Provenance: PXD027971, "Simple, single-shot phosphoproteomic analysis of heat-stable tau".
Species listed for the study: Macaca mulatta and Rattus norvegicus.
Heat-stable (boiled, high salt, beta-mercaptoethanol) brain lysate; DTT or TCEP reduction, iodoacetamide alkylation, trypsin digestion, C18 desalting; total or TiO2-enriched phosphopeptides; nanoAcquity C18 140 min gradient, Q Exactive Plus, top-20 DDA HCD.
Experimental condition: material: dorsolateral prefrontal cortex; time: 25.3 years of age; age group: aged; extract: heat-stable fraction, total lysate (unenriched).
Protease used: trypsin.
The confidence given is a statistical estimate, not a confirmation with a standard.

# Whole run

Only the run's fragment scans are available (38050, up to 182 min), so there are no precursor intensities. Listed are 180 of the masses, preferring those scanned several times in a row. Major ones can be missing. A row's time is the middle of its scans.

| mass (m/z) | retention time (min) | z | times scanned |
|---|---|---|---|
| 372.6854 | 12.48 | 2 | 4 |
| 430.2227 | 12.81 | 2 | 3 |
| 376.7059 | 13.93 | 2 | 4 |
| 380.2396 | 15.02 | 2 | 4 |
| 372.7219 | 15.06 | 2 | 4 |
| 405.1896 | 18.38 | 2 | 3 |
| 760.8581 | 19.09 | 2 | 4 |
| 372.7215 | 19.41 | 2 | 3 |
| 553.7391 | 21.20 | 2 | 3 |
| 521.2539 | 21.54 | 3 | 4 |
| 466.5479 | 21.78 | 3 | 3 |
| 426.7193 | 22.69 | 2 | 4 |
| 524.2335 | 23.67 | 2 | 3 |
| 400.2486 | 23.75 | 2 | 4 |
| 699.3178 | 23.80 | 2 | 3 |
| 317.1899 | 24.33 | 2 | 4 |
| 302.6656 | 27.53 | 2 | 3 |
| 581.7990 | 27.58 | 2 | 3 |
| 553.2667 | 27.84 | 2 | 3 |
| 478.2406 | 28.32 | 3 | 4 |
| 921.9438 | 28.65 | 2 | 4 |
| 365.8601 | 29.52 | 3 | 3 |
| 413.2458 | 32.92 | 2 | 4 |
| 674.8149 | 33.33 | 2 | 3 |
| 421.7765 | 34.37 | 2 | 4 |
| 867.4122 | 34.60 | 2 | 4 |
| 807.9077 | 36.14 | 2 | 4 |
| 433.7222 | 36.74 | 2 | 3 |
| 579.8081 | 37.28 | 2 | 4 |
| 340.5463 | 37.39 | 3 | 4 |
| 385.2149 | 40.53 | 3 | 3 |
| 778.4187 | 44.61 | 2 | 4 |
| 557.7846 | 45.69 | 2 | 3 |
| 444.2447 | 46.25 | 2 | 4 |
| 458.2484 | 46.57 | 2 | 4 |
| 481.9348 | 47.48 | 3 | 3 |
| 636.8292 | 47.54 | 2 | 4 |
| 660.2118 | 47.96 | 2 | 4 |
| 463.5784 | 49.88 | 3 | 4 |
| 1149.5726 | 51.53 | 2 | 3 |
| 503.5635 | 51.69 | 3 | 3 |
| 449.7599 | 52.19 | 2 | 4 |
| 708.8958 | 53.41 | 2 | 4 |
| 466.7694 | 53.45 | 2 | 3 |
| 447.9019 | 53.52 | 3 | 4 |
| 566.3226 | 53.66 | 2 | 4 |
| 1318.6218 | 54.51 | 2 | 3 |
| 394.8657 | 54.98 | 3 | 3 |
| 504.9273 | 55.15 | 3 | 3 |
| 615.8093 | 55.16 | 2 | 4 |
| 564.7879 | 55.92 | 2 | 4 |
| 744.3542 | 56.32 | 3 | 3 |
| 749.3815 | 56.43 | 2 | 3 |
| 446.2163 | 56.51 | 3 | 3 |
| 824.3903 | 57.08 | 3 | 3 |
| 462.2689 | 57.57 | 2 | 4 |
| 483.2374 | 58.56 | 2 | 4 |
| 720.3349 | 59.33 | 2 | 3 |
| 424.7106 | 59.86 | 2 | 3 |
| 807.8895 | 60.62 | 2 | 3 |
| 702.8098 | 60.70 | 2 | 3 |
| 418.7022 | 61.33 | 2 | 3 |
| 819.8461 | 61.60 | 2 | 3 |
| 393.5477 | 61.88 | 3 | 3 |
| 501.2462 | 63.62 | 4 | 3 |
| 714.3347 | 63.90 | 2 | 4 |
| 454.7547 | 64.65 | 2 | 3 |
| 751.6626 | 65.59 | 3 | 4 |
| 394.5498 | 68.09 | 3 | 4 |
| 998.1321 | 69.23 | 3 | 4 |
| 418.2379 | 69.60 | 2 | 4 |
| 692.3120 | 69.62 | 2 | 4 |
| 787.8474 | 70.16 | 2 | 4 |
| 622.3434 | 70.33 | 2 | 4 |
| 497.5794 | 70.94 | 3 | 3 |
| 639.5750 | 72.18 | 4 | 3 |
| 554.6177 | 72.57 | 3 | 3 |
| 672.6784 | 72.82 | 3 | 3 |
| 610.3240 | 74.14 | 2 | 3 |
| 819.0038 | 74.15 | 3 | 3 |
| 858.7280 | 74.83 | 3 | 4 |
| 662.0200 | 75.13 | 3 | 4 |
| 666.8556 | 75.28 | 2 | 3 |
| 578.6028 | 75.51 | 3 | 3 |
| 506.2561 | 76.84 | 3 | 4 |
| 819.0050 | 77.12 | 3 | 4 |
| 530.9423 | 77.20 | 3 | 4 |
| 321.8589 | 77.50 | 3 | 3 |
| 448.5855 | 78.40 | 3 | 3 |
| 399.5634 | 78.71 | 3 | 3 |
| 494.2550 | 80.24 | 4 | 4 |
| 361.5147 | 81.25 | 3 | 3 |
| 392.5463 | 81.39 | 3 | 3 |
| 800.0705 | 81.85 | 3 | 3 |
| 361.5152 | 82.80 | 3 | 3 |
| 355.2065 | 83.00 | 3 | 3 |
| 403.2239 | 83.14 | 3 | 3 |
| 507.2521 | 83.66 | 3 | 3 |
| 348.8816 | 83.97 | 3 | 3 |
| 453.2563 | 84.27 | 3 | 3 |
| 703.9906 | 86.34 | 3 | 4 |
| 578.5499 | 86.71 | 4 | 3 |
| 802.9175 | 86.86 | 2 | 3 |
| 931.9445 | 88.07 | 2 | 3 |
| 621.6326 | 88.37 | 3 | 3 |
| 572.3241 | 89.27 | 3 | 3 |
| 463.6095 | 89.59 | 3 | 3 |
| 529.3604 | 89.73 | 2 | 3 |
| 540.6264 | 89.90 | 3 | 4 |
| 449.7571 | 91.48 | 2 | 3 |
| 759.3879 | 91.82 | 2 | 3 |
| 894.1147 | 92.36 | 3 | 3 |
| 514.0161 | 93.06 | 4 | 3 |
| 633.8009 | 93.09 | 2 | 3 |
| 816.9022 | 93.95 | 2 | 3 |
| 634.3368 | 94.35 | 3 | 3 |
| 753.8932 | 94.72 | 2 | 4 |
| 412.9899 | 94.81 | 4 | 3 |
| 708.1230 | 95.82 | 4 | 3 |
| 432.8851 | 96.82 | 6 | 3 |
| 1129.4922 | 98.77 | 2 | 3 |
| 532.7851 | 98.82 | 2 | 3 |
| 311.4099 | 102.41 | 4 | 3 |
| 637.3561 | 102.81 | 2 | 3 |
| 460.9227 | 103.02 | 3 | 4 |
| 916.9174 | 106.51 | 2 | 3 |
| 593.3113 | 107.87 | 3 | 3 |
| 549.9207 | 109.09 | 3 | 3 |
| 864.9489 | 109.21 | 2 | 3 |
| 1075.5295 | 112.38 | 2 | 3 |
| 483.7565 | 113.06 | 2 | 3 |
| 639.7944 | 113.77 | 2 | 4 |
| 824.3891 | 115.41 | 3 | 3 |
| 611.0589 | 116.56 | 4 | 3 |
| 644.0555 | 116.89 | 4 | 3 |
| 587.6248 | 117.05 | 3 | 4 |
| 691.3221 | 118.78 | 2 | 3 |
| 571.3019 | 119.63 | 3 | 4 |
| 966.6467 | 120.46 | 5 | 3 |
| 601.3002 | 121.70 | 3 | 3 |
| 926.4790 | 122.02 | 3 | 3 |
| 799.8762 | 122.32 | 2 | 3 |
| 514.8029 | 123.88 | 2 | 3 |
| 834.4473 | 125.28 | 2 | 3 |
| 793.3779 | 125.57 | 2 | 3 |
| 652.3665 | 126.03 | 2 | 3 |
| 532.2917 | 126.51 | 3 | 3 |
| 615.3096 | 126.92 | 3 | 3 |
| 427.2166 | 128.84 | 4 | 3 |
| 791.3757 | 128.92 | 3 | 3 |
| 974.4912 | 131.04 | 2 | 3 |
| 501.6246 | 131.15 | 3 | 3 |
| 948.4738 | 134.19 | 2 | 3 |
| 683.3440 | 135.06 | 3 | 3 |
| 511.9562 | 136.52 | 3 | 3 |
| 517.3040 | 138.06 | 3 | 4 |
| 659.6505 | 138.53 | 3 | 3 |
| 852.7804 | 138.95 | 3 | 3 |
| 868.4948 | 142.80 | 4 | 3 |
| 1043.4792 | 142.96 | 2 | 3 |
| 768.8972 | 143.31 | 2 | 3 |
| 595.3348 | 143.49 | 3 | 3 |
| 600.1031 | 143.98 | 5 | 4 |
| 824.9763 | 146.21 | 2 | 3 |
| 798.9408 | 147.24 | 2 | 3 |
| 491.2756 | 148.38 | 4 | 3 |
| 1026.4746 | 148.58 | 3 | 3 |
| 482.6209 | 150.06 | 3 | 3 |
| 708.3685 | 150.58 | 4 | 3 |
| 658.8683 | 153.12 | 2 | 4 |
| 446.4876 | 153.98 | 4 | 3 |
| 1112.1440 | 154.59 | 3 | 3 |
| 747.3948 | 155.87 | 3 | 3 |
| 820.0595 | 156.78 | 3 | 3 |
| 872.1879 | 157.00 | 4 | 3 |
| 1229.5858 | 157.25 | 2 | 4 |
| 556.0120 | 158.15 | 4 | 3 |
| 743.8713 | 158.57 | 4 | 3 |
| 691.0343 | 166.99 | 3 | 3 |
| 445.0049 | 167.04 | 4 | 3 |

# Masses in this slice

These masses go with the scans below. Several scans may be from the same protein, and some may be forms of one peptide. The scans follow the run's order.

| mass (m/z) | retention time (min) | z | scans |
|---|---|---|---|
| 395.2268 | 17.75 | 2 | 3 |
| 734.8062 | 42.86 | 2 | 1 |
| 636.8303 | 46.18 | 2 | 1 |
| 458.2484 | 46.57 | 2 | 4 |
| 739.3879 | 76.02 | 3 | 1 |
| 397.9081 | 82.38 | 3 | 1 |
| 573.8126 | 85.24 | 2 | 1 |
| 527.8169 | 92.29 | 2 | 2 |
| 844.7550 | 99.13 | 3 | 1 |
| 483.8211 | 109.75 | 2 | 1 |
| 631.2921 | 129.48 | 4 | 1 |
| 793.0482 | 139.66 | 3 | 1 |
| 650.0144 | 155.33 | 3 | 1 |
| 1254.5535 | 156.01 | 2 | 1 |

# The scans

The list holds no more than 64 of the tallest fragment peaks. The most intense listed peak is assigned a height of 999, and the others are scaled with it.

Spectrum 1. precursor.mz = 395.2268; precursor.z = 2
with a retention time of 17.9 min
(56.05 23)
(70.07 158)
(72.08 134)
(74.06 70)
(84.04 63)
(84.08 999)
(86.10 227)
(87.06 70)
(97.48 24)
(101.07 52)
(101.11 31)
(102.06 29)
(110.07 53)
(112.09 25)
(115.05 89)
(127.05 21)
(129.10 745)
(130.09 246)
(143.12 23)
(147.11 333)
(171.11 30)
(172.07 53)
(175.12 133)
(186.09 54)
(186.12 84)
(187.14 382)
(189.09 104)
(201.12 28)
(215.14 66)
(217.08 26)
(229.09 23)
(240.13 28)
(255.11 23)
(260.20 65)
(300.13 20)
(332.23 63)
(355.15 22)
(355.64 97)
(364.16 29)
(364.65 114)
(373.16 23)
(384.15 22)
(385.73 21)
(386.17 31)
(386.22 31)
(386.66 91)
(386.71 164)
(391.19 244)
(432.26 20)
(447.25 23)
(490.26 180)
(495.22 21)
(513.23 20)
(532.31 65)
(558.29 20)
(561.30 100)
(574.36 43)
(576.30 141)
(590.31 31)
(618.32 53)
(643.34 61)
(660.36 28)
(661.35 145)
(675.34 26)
Possible sequences:
#1 KENSALK [probable, 90%]
Labelled peaks: y1 147.11 | y2 260.20 | y5 532.31 | y6 661.35 | b6 643.34 | y1-18 129.10 | y1-17 130.09 | y4-17^2 201.12 | b2-18 240.13 | b5-17 513.23 | a1 101.11 | prec-18^2 386.22 | prec-17^2 386.71 | immonium E-18 84.04 | immonium K-17 84.08 | immonium L/I 86.10 | immonium N 87.06 | immonium E 102.06

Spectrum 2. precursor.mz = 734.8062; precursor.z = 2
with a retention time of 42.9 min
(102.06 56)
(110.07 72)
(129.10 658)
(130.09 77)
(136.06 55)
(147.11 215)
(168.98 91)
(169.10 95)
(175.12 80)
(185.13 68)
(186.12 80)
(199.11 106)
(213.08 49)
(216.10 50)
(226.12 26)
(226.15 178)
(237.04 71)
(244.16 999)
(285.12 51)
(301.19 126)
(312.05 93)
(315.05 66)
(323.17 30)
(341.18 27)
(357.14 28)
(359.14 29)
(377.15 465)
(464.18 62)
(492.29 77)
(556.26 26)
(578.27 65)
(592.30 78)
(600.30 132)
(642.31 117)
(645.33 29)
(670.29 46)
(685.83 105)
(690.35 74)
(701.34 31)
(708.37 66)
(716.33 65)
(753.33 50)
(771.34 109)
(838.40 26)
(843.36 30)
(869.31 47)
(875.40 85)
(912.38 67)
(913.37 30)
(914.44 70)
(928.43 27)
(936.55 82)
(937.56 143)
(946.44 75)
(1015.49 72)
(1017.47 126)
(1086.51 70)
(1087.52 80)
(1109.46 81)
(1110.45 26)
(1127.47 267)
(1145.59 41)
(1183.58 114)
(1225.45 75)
Possible sequences:
#1 SQS(ph)FTHTPSGDPK [probable, 90%]
#2 SQSFT(ph)HTPSGDPK [unlikely, 5%]
Labelled peaks (first sequence): y1 147.11 | y2 244.16 | y6 600.30 | y7 701.34 | y8 838.40 | y10 1086.51 | b2 216.10 | b7 869.31 | b11 1225.45 | y1-18 129.10 | y1-17 130.09 | y2-18 226.15 | y3-18 341.18 | y11-98^2 578.27 | y12-98^2 642.31 | b3-98 285.12 | b6-98 670.29 | b7-98 771.34 | b11-98 1127.47 | prec-98^2 685.83 | internal PSGD 357.14 | immonium H 110.07
Another precursor seems to contribute: KGEGTTATEAAPATGSKPDEPGK (3+), giving b2 186.12 | y3 301.19 | b9 875.40 | b10 946.44 | y12 1183.58

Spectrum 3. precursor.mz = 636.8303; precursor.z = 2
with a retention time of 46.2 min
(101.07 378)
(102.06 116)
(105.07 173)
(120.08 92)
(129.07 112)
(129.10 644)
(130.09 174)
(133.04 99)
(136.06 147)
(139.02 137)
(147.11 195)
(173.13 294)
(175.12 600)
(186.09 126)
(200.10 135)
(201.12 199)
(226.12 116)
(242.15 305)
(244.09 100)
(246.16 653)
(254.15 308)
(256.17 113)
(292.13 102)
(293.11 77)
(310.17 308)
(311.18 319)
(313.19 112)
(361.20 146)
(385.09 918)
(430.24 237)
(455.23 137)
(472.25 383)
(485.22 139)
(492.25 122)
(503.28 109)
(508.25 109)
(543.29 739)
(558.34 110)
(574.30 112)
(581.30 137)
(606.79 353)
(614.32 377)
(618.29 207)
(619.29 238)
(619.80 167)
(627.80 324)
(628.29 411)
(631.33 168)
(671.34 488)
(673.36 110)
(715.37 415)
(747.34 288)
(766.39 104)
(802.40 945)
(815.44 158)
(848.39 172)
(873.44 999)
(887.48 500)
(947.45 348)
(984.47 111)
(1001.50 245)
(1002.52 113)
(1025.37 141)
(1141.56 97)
Possible sequences:
#1 ASLQASTAAPEAR [confident, 99%]
Labelled peaks: y1 175.12 | y2 246.16 | y4 472.25 | y5 543.29 | y6 614.32 | y7 715.37 | y8 802.40 | y9 873.44 | y10 1001.50 | y4-17 455.23 | y10-17 984.47 | y10-18^2 492.25 | b3-18 254.15 | internal LQA 313.19 | immonium Q 101.07 | immonium E 102.06

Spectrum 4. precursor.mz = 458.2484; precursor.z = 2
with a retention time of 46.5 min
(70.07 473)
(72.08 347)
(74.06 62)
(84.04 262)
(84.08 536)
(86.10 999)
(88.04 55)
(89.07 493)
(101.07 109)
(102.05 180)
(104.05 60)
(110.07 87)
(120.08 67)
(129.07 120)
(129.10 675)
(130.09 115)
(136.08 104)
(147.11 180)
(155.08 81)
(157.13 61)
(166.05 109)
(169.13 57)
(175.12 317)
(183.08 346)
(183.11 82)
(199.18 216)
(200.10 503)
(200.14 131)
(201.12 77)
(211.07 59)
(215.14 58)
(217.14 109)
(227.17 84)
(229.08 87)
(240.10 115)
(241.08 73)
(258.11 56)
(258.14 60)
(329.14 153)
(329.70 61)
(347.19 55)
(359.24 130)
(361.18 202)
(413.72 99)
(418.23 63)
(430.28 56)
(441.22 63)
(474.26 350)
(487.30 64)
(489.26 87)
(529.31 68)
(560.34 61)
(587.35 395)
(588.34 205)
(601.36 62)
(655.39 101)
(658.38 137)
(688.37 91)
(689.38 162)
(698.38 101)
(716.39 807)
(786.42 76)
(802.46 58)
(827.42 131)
Possible sequences:
#1 QEALDALR [probable, 95%]
Labelled peaks: y1 175.12 | y3 359.24 | y4 474.26 | y5 587.35 | y6 658.38 | y6^2 329.70 | b2 258.11 | b3 329.14 | b2-18 240.10 | b2-17 241.08 | a1 101.07 | immonium E-18 84.04 | immonium L/I 86.10 | immonium D 88.04 | immonium E 102.05

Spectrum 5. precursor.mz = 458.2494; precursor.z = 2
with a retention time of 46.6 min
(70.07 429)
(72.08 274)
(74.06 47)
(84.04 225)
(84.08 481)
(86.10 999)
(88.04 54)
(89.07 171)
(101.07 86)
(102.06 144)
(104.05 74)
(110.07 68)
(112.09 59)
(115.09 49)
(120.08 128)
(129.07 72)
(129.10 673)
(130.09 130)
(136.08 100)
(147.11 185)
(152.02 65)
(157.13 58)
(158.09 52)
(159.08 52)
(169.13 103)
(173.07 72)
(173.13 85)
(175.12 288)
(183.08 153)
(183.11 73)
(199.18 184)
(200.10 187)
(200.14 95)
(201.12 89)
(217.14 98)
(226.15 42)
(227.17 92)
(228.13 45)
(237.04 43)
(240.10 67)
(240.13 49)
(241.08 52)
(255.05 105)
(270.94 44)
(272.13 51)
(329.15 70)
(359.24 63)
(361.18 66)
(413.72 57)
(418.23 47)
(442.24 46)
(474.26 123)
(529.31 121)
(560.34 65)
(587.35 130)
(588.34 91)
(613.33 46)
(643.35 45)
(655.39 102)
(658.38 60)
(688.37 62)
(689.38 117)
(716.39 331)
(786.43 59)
The same precursor as scan 4 and at about the same time. Recurring here: scan 4's b3, y1, y3, y4, y5 and y6.
Possible sequences:
#1 QEALDALR [likely, 80%]
#2 QAELEAVR [unlikely, 20%]
Labelled peaks (first sequence): y1 175.12 | y3 359.24 | y4 474.26 | y5 587.35 | y6 658.38 | b3 329.15 | y1-17 158.09 | b2-18 240.10 | b2-17 241.08 | a1 101.07 | immonium E-18 84.04 | immonium L/I 86.10 | immonium D 88.04 | immonium E 102.06 | immonium R-17 112.09

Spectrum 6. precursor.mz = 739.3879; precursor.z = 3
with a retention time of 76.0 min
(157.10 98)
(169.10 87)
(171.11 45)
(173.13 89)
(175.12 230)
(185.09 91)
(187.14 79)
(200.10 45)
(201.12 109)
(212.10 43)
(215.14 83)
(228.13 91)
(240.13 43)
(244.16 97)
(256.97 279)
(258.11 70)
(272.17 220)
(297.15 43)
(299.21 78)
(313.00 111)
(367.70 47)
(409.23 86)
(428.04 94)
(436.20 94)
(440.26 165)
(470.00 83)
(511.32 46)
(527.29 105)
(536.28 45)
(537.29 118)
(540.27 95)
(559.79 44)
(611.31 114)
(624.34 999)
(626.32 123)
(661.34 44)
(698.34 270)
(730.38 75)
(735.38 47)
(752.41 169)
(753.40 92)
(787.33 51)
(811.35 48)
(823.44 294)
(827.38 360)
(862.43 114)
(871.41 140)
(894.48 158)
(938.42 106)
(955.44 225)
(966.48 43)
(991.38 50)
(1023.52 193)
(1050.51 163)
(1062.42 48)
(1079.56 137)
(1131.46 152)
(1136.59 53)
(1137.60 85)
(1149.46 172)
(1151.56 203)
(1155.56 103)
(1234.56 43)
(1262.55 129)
Possible sequences:
#1 KPLTAPGDGEGLGQAAQPSPPAR isolated at M+1 [confident, 99%]
Labelled peaks: y1 175.12 | y4 440.26 | y5 527.29 | y6 624.34 | y7 752.41 | y8 823.44 | y9 894.48 | y11 1079.56 | b5 511.32 | b11 1023.52 | b12 1136.59 | b14^2 661.34 | y7-17 735.38 | y7-18^2 367.70 | b12-18^2 559.79 | internal GLG 228.13 | internal AQP 297.15 | b12 M+1 1137.60

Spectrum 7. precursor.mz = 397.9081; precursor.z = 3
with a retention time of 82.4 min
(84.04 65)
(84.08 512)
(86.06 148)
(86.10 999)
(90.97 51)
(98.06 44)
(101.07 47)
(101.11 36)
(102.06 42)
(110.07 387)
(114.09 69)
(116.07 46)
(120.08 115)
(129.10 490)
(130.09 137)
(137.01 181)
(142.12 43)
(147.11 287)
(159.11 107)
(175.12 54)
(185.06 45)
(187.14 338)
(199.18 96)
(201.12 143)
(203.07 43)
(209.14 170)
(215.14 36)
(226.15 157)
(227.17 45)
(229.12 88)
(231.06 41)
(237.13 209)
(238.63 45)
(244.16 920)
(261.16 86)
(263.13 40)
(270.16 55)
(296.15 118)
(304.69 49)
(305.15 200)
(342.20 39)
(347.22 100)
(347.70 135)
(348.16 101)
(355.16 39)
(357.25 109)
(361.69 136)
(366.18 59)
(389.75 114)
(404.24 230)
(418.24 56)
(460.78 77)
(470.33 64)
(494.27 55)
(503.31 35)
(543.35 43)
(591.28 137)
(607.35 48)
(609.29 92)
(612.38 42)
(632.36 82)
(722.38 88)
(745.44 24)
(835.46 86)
Possible sequences:
#1 HVEKDILIPK [confident, 99%]
Labelled peaks: y1 147.11 | y2 244.16 | y3 357.25 | y4 470.33 | b2 237.13 | b3 366.18 | b4 494.27 | b5 609.29 | b5^2 305.15 | b6 722.38 | b6^2 361.69 | b7 835.46 | b7^2 418.24 | y1-18 129.10 | y1-17 130.09 | y2-18 226.15 | b3-18 348.16 | b4-18^2 238.63 | b5-18 591.28 | b5-18^2 296.15 | a2 209.14 | internal IL-28 199.18 | internal VE-28 201.12 | internal IL 227.17 | internal VE 229.12 | internal DIL 342.20 | immonium E-18 84.04 | immonium K-17 84.08 | immonium L/I 86.10 | immonium K 101.11 | immonium E 102.06 | immonium H 110.07

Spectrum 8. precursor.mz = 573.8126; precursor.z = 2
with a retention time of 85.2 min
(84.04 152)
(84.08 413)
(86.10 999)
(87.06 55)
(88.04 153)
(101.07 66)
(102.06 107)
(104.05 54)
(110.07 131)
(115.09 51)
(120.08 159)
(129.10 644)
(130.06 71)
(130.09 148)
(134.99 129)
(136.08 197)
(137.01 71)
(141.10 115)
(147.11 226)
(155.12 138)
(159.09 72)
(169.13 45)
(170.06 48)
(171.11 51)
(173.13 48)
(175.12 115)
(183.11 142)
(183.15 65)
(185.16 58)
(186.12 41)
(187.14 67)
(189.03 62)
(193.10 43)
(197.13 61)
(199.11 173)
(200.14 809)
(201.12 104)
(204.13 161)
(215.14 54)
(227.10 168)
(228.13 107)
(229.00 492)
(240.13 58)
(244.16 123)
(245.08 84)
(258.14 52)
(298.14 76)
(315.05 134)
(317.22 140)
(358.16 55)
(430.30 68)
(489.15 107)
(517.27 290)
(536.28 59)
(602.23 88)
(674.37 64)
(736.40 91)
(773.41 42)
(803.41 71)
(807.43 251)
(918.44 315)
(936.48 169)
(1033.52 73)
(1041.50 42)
Possible sequences:
#1 IPEASLNFQK [confident, 99%]
Labelled peaks: y1 147.11 | y4 536.28 | y6 736.40 | y7 807.43 | y8 936.48 | y9 1033.52 | y9^2 517.27 | y1-18 129.10 | y1-17 130.09 | y2-17 258.14 | a2 183.15 | internal PEA 298.14 | immonium E-18 84.04 | immonium K-17 84.08 | immonium L/I 86.10 | immonium N 87.06 | immonium Q 101.07 | immonium E 102.06 | immonium F 120.08

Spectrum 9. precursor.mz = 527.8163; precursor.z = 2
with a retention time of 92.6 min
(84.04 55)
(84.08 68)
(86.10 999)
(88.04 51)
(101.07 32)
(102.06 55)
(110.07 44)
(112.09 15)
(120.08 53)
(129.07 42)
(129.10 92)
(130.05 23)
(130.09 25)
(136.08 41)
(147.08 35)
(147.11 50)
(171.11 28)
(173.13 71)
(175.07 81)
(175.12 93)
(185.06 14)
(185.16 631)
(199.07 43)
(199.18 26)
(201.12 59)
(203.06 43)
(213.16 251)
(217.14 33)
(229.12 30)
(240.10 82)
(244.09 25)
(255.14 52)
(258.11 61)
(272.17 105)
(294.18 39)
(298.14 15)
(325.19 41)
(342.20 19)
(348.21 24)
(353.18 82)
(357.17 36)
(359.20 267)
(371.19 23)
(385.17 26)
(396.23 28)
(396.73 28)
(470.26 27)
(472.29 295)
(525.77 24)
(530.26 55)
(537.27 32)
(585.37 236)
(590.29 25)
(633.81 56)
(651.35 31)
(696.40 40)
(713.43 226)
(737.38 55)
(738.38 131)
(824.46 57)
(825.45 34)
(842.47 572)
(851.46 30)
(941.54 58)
Possible sequences:
#1 LVEQLLSPR [confident, 99%]
Labelled peaks: y1 175.12 | y2 272.17 | y3 359.20 | y4 472.29 | y5 585.37 | y6 713.43 | y7 842.47 | y8 941.54 | b2 213.16 | b3 342.20 | b4 470.26 | y2-17 255.14 | y6-17 696.40 | y6-18^2 348.21 | y7-18 824.46 | a2 185.16 | internal LS-28 173.13 | internal LS 201.12 | internal VE 229.12 | internal EQ-18 240.10 | internal EQ 258.11 | internal EQL-18 353.18 | internal VEQ 357.17 | internal EQL 371.19 | immonium E-18 84.04 | immonium L/I 86.10 | immonium Q 101.07 | immonium E 102.06 | immonium R-17 112.09

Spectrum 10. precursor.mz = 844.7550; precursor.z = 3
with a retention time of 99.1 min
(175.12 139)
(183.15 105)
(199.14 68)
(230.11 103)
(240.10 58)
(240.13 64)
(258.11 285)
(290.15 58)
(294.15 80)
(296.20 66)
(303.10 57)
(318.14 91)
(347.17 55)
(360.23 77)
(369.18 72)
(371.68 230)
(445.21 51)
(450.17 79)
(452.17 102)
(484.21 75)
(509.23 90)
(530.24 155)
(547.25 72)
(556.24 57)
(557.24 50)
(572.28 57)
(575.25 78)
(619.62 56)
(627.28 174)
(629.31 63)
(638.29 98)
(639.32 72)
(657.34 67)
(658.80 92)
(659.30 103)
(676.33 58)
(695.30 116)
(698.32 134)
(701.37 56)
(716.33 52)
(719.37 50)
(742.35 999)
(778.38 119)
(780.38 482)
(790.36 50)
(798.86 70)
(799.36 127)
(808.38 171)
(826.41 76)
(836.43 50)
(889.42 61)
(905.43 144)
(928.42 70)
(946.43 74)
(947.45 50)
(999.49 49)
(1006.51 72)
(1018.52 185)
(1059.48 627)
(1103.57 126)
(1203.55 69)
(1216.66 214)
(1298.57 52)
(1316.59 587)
Possible sequences:
#1 VVPLP(ox)GPP(ox)GAEGLP(ox)GSP(ox)GFP(ox)GPQGDR [likely, 65%]
Labelled peaks: y1 175.12 | y2 290.15 | y3 347.17 | y5 572.28 | y6 629.31 | y7 742.35 | y7^2 371.68 | y8 889.42 | y8^2 445.21 | y9 946.43 | y10 1059.48 | y10^2 530.24 | y12 1203.55 | y13 1316.59 | y13^2 658.80 | b2 199.14 | b3 296.20 | b12 1103.57 | b13 1216.66 | y9-18 928.42 | y13-18 1298.57 | y16-18^2 799.36 | internal GAE-18 240.10 | internal GAE 258.11 | internal P(ox)GF 318.14 | internal P(ox)GPP(ox)GA 509.23 | internal P(ox)GSP(ox)GF 575.25 | y13^2 M+1 659.30

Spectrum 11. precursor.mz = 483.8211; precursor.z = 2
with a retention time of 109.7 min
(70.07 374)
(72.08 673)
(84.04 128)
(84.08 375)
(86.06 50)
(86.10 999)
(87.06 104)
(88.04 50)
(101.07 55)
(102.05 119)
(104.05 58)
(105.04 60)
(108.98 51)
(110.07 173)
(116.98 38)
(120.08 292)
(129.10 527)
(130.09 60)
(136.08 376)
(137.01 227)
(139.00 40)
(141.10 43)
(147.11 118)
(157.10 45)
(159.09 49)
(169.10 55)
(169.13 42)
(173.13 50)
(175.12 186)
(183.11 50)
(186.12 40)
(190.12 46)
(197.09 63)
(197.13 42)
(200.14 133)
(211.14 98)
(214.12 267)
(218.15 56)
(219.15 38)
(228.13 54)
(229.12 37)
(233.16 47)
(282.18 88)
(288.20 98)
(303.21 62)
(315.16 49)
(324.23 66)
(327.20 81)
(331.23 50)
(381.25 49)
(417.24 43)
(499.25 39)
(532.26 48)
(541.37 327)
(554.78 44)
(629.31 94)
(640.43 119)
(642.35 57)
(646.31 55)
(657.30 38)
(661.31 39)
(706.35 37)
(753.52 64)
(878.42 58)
Possible sequences:
#1 VNIVPLIAK [likely, 80%]
Labelled peaks: y1 147.11 | y2 218.15 | y3 331.23 | y5 541.37 | y6 640.43 | y7 753.52 | b2 214.12 | b3 327.20 | y1-18 129.10 | y1-17 130.09 | y2-18 200.14 | b2-17 197.09 | a2 186.12 | internal VP-28 169.13 | internal VP 197.13 | internal PL 211.14 | internal NI 228.13 | internal PLI 324.23 | immonium P 70.07 | immonium V 72.08 | immonium K-17 84.08 | immonium L/I 86.10 | immonium N 87.06

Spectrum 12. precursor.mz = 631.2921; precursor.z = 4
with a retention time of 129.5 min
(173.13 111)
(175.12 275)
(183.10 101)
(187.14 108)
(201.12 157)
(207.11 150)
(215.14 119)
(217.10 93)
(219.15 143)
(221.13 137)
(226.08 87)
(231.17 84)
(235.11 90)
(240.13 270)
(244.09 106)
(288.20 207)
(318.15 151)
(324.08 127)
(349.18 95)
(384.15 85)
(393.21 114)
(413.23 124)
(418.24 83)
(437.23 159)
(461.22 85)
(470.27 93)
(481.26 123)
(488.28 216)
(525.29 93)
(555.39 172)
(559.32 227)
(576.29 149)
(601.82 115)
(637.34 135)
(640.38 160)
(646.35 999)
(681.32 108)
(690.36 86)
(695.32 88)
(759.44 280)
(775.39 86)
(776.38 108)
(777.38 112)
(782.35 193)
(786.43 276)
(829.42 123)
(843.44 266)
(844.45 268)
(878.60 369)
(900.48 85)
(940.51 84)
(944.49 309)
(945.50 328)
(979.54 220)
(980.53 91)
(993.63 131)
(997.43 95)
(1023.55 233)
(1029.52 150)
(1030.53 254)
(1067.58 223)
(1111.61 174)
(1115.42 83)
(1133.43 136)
Possible sequences: none found

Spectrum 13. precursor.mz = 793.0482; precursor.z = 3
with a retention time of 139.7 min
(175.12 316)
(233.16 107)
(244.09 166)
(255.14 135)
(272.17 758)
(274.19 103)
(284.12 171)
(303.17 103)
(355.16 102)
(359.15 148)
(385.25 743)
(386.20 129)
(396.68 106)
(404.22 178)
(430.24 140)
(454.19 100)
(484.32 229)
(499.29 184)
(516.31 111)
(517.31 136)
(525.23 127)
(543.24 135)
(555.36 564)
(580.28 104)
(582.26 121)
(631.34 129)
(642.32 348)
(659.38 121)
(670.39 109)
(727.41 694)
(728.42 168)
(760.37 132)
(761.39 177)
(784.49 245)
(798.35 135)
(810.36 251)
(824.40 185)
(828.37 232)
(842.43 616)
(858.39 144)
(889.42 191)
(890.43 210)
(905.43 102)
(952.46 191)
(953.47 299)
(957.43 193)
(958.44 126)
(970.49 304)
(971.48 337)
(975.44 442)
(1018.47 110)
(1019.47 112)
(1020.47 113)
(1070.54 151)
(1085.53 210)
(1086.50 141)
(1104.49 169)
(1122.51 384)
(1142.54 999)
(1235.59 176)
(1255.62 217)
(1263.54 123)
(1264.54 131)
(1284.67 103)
Possible sequences:
#1 APGESTPTSFFIGDQDGDAVLPR [confident, 99%]
Labelled peaks: y1 175.12 | y2 272.17 | y3 385.25 | y4 484.32 | y5 555.36 | y6 670.39 | y7 727.41 | y8 842.43 | y9 970.49 | y10 1085.53 | y11 1142.54 | y12 1255.62 | b4 355.16 | b6 543.24 | b9 828.37 | b10 975.44 | b11 1122.51 | b12 1235.59 | y2-17 255.14 | y9-17 953.47 | b6-18 525.23 | b9-18 810.36 | b10-18 957.43 | b11-18 1104.49 | internal DQ 244.09 | internal PGE 284.12 | y9 M+1 971.48

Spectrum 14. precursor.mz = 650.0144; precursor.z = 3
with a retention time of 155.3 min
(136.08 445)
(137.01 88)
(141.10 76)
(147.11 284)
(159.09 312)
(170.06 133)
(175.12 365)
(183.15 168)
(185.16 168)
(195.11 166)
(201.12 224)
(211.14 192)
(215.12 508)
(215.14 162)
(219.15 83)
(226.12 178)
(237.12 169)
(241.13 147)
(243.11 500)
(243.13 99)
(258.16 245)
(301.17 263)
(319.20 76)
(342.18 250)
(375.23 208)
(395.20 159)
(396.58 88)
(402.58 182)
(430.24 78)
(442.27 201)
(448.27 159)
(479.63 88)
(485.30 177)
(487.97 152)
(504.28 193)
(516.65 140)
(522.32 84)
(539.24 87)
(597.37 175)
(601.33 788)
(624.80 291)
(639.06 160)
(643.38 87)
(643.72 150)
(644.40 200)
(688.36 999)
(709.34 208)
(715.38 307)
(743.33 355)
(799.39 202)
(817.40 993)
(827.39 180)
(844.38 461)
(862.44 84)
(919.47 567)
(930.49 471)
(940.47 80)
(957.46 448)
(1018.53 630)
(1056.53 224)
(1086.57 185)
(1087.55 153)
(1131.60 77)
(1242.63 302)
Possible sequences:
#1 KMIDQVFGVLESPELSR [confident, 99%]
Labelled peaks: y1 175.12 | y3 375.23 | y4 504.28 | y5 601.33 | y5^2 301.17 | y6 688.36 | y7 817.40 | y8 930.49 | y10 1086.57 | b6 715.38 | b7 862.44 | b8 919.47 | b9 1018.53 | y7-18 799.39 | b2-17 243.11 | internal LS 201.12 | internal LE-28 215.14 | internal LE 243.13

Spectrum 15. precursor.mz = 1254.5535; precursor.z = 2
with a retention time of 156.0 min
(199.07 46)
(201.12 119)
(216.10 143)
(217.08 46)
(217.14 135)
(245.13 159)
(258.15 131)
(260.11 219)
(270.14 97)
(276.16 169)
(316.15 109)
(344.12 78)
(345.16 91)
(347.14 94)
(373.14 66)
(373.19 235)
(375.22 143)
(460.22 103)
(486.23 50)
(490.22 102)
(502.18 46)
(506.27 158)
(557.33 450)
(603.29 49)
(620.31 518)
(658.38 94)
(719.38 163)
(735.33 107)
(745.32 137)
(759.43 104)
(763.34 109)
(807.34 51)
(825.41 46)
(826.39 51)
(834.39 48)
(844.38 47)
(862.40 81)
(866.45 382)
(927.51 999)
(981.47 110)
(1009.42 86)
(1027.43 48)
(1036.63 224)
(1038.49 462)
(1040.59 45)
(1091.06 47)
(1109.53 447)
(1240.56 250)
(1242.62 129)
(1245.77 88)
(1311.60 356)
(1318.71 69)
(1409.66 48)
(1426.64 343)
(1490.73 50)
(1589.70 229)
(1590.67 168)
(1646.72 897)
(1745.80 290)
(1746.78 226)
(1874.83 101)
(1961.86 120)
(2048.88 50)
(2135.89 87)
Possible sequences:
#1 IMQSSSEVGYDAMAGDFVNMVEK [confident, 99%]
Labelled peaks: y2 276.16 | y3 375.22 | y4 506.27 | y5 620.31 | y6 719.38 | y7 866.45 | y8 981.47 | y9 1038.49 | y10 1109.53 | y11 1240.56 | y12 1311.60 | y13 1426.64 | y14 1589.70 | y15 1646.72 | y16 1745.80 | y17 1874.83 | y18 1961.86 | y19 2048.88 | y20 2135.89 | b2 245.13 | b3 373.19 | b4 460.22 | b7 763.34 | b8 862.40 | y2-18 258.15 | y5-17 603.29 | b7-18 745.32 | b8-18 844.38 | a2 217.14 | internal SE-18 199.07 | internal QS 216.10 | internal SE 217.08 | internal MQ 260.11 | internal SEV 316.15 | internal VNM 345.16 | internal MQS 347.14

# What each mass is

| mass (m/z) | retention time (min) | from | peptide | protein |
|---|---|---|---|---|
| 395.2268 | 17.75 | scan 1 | KENSALK | CMC1 |
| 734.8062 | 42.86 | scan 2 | SQS(ph)FTHTPSGDPK (site uncertain) | CEP170B |
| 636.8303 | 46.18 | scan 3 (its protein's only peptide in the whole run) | ASLQASTAAPEAR | AMPD2 (rests on one peptide) |
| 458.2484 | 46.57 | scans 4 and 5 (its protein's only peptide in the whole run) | QEALDALR | Similar to Chromatin assembly factor 1 subunit A (CAF-1 subunit A) (Chromatin assembly factor I p150 subunit) (CAF-I 150 kDa subunit) (CAF-Ip150) (A6KR10) (rests on one peptide) |
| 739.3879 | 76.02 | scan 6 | KPLTAPGDGEGLGQAAQPSPPAR isolated at M+1 | CEP170B |
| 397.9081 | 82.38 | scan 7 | HVEKDILIPK | CMC1 |
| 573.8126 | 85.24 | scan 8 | IPEASLNFQK | CEP170B |
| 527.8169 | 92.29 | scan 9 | LVEQLLSPR | SEPTIN5 |
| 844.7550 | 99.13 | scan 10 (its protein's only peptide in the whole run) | VVPLP(ox)GPP(ox)GAEGLP(ox)GSP(ox)GFP(ox)GPQGDR (uncertain) | COL4A1, if the peptide is right (rests on one peptide) |
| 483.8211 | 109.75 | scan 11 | VNIVPLIAK (uncertain) | SEPTIN5 (or a close relative), if the peptide is right |
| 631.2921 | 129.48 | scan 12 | unknown | - |
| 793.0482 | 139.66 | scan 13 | APGESTPTSFFIGDQDGDAVLPR | CEP170B |
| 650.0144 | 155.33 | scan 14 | KMIDQVFGVLESPELSR | CEP170B |
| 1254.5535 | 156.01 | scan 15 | IMQSSSEVGYDAMAGDFVNMVEK | HSPD1 |

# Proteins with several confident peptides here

- Scans 1 and 7: 2 peptides of COX assembly mitochondrial protein (CMC1, H9FQG0). These scans cover residues 12-21 and 55-61 of its 106 residues.
- Scans 2, 6, 8, 13 and 14: 5 peptides of Centrosomal protein 170B (CEP170B, A0A5F8ASP4). These scans cover residues 419-431, 586-602, 840-885 and 1438-1447 of its 1641 residues.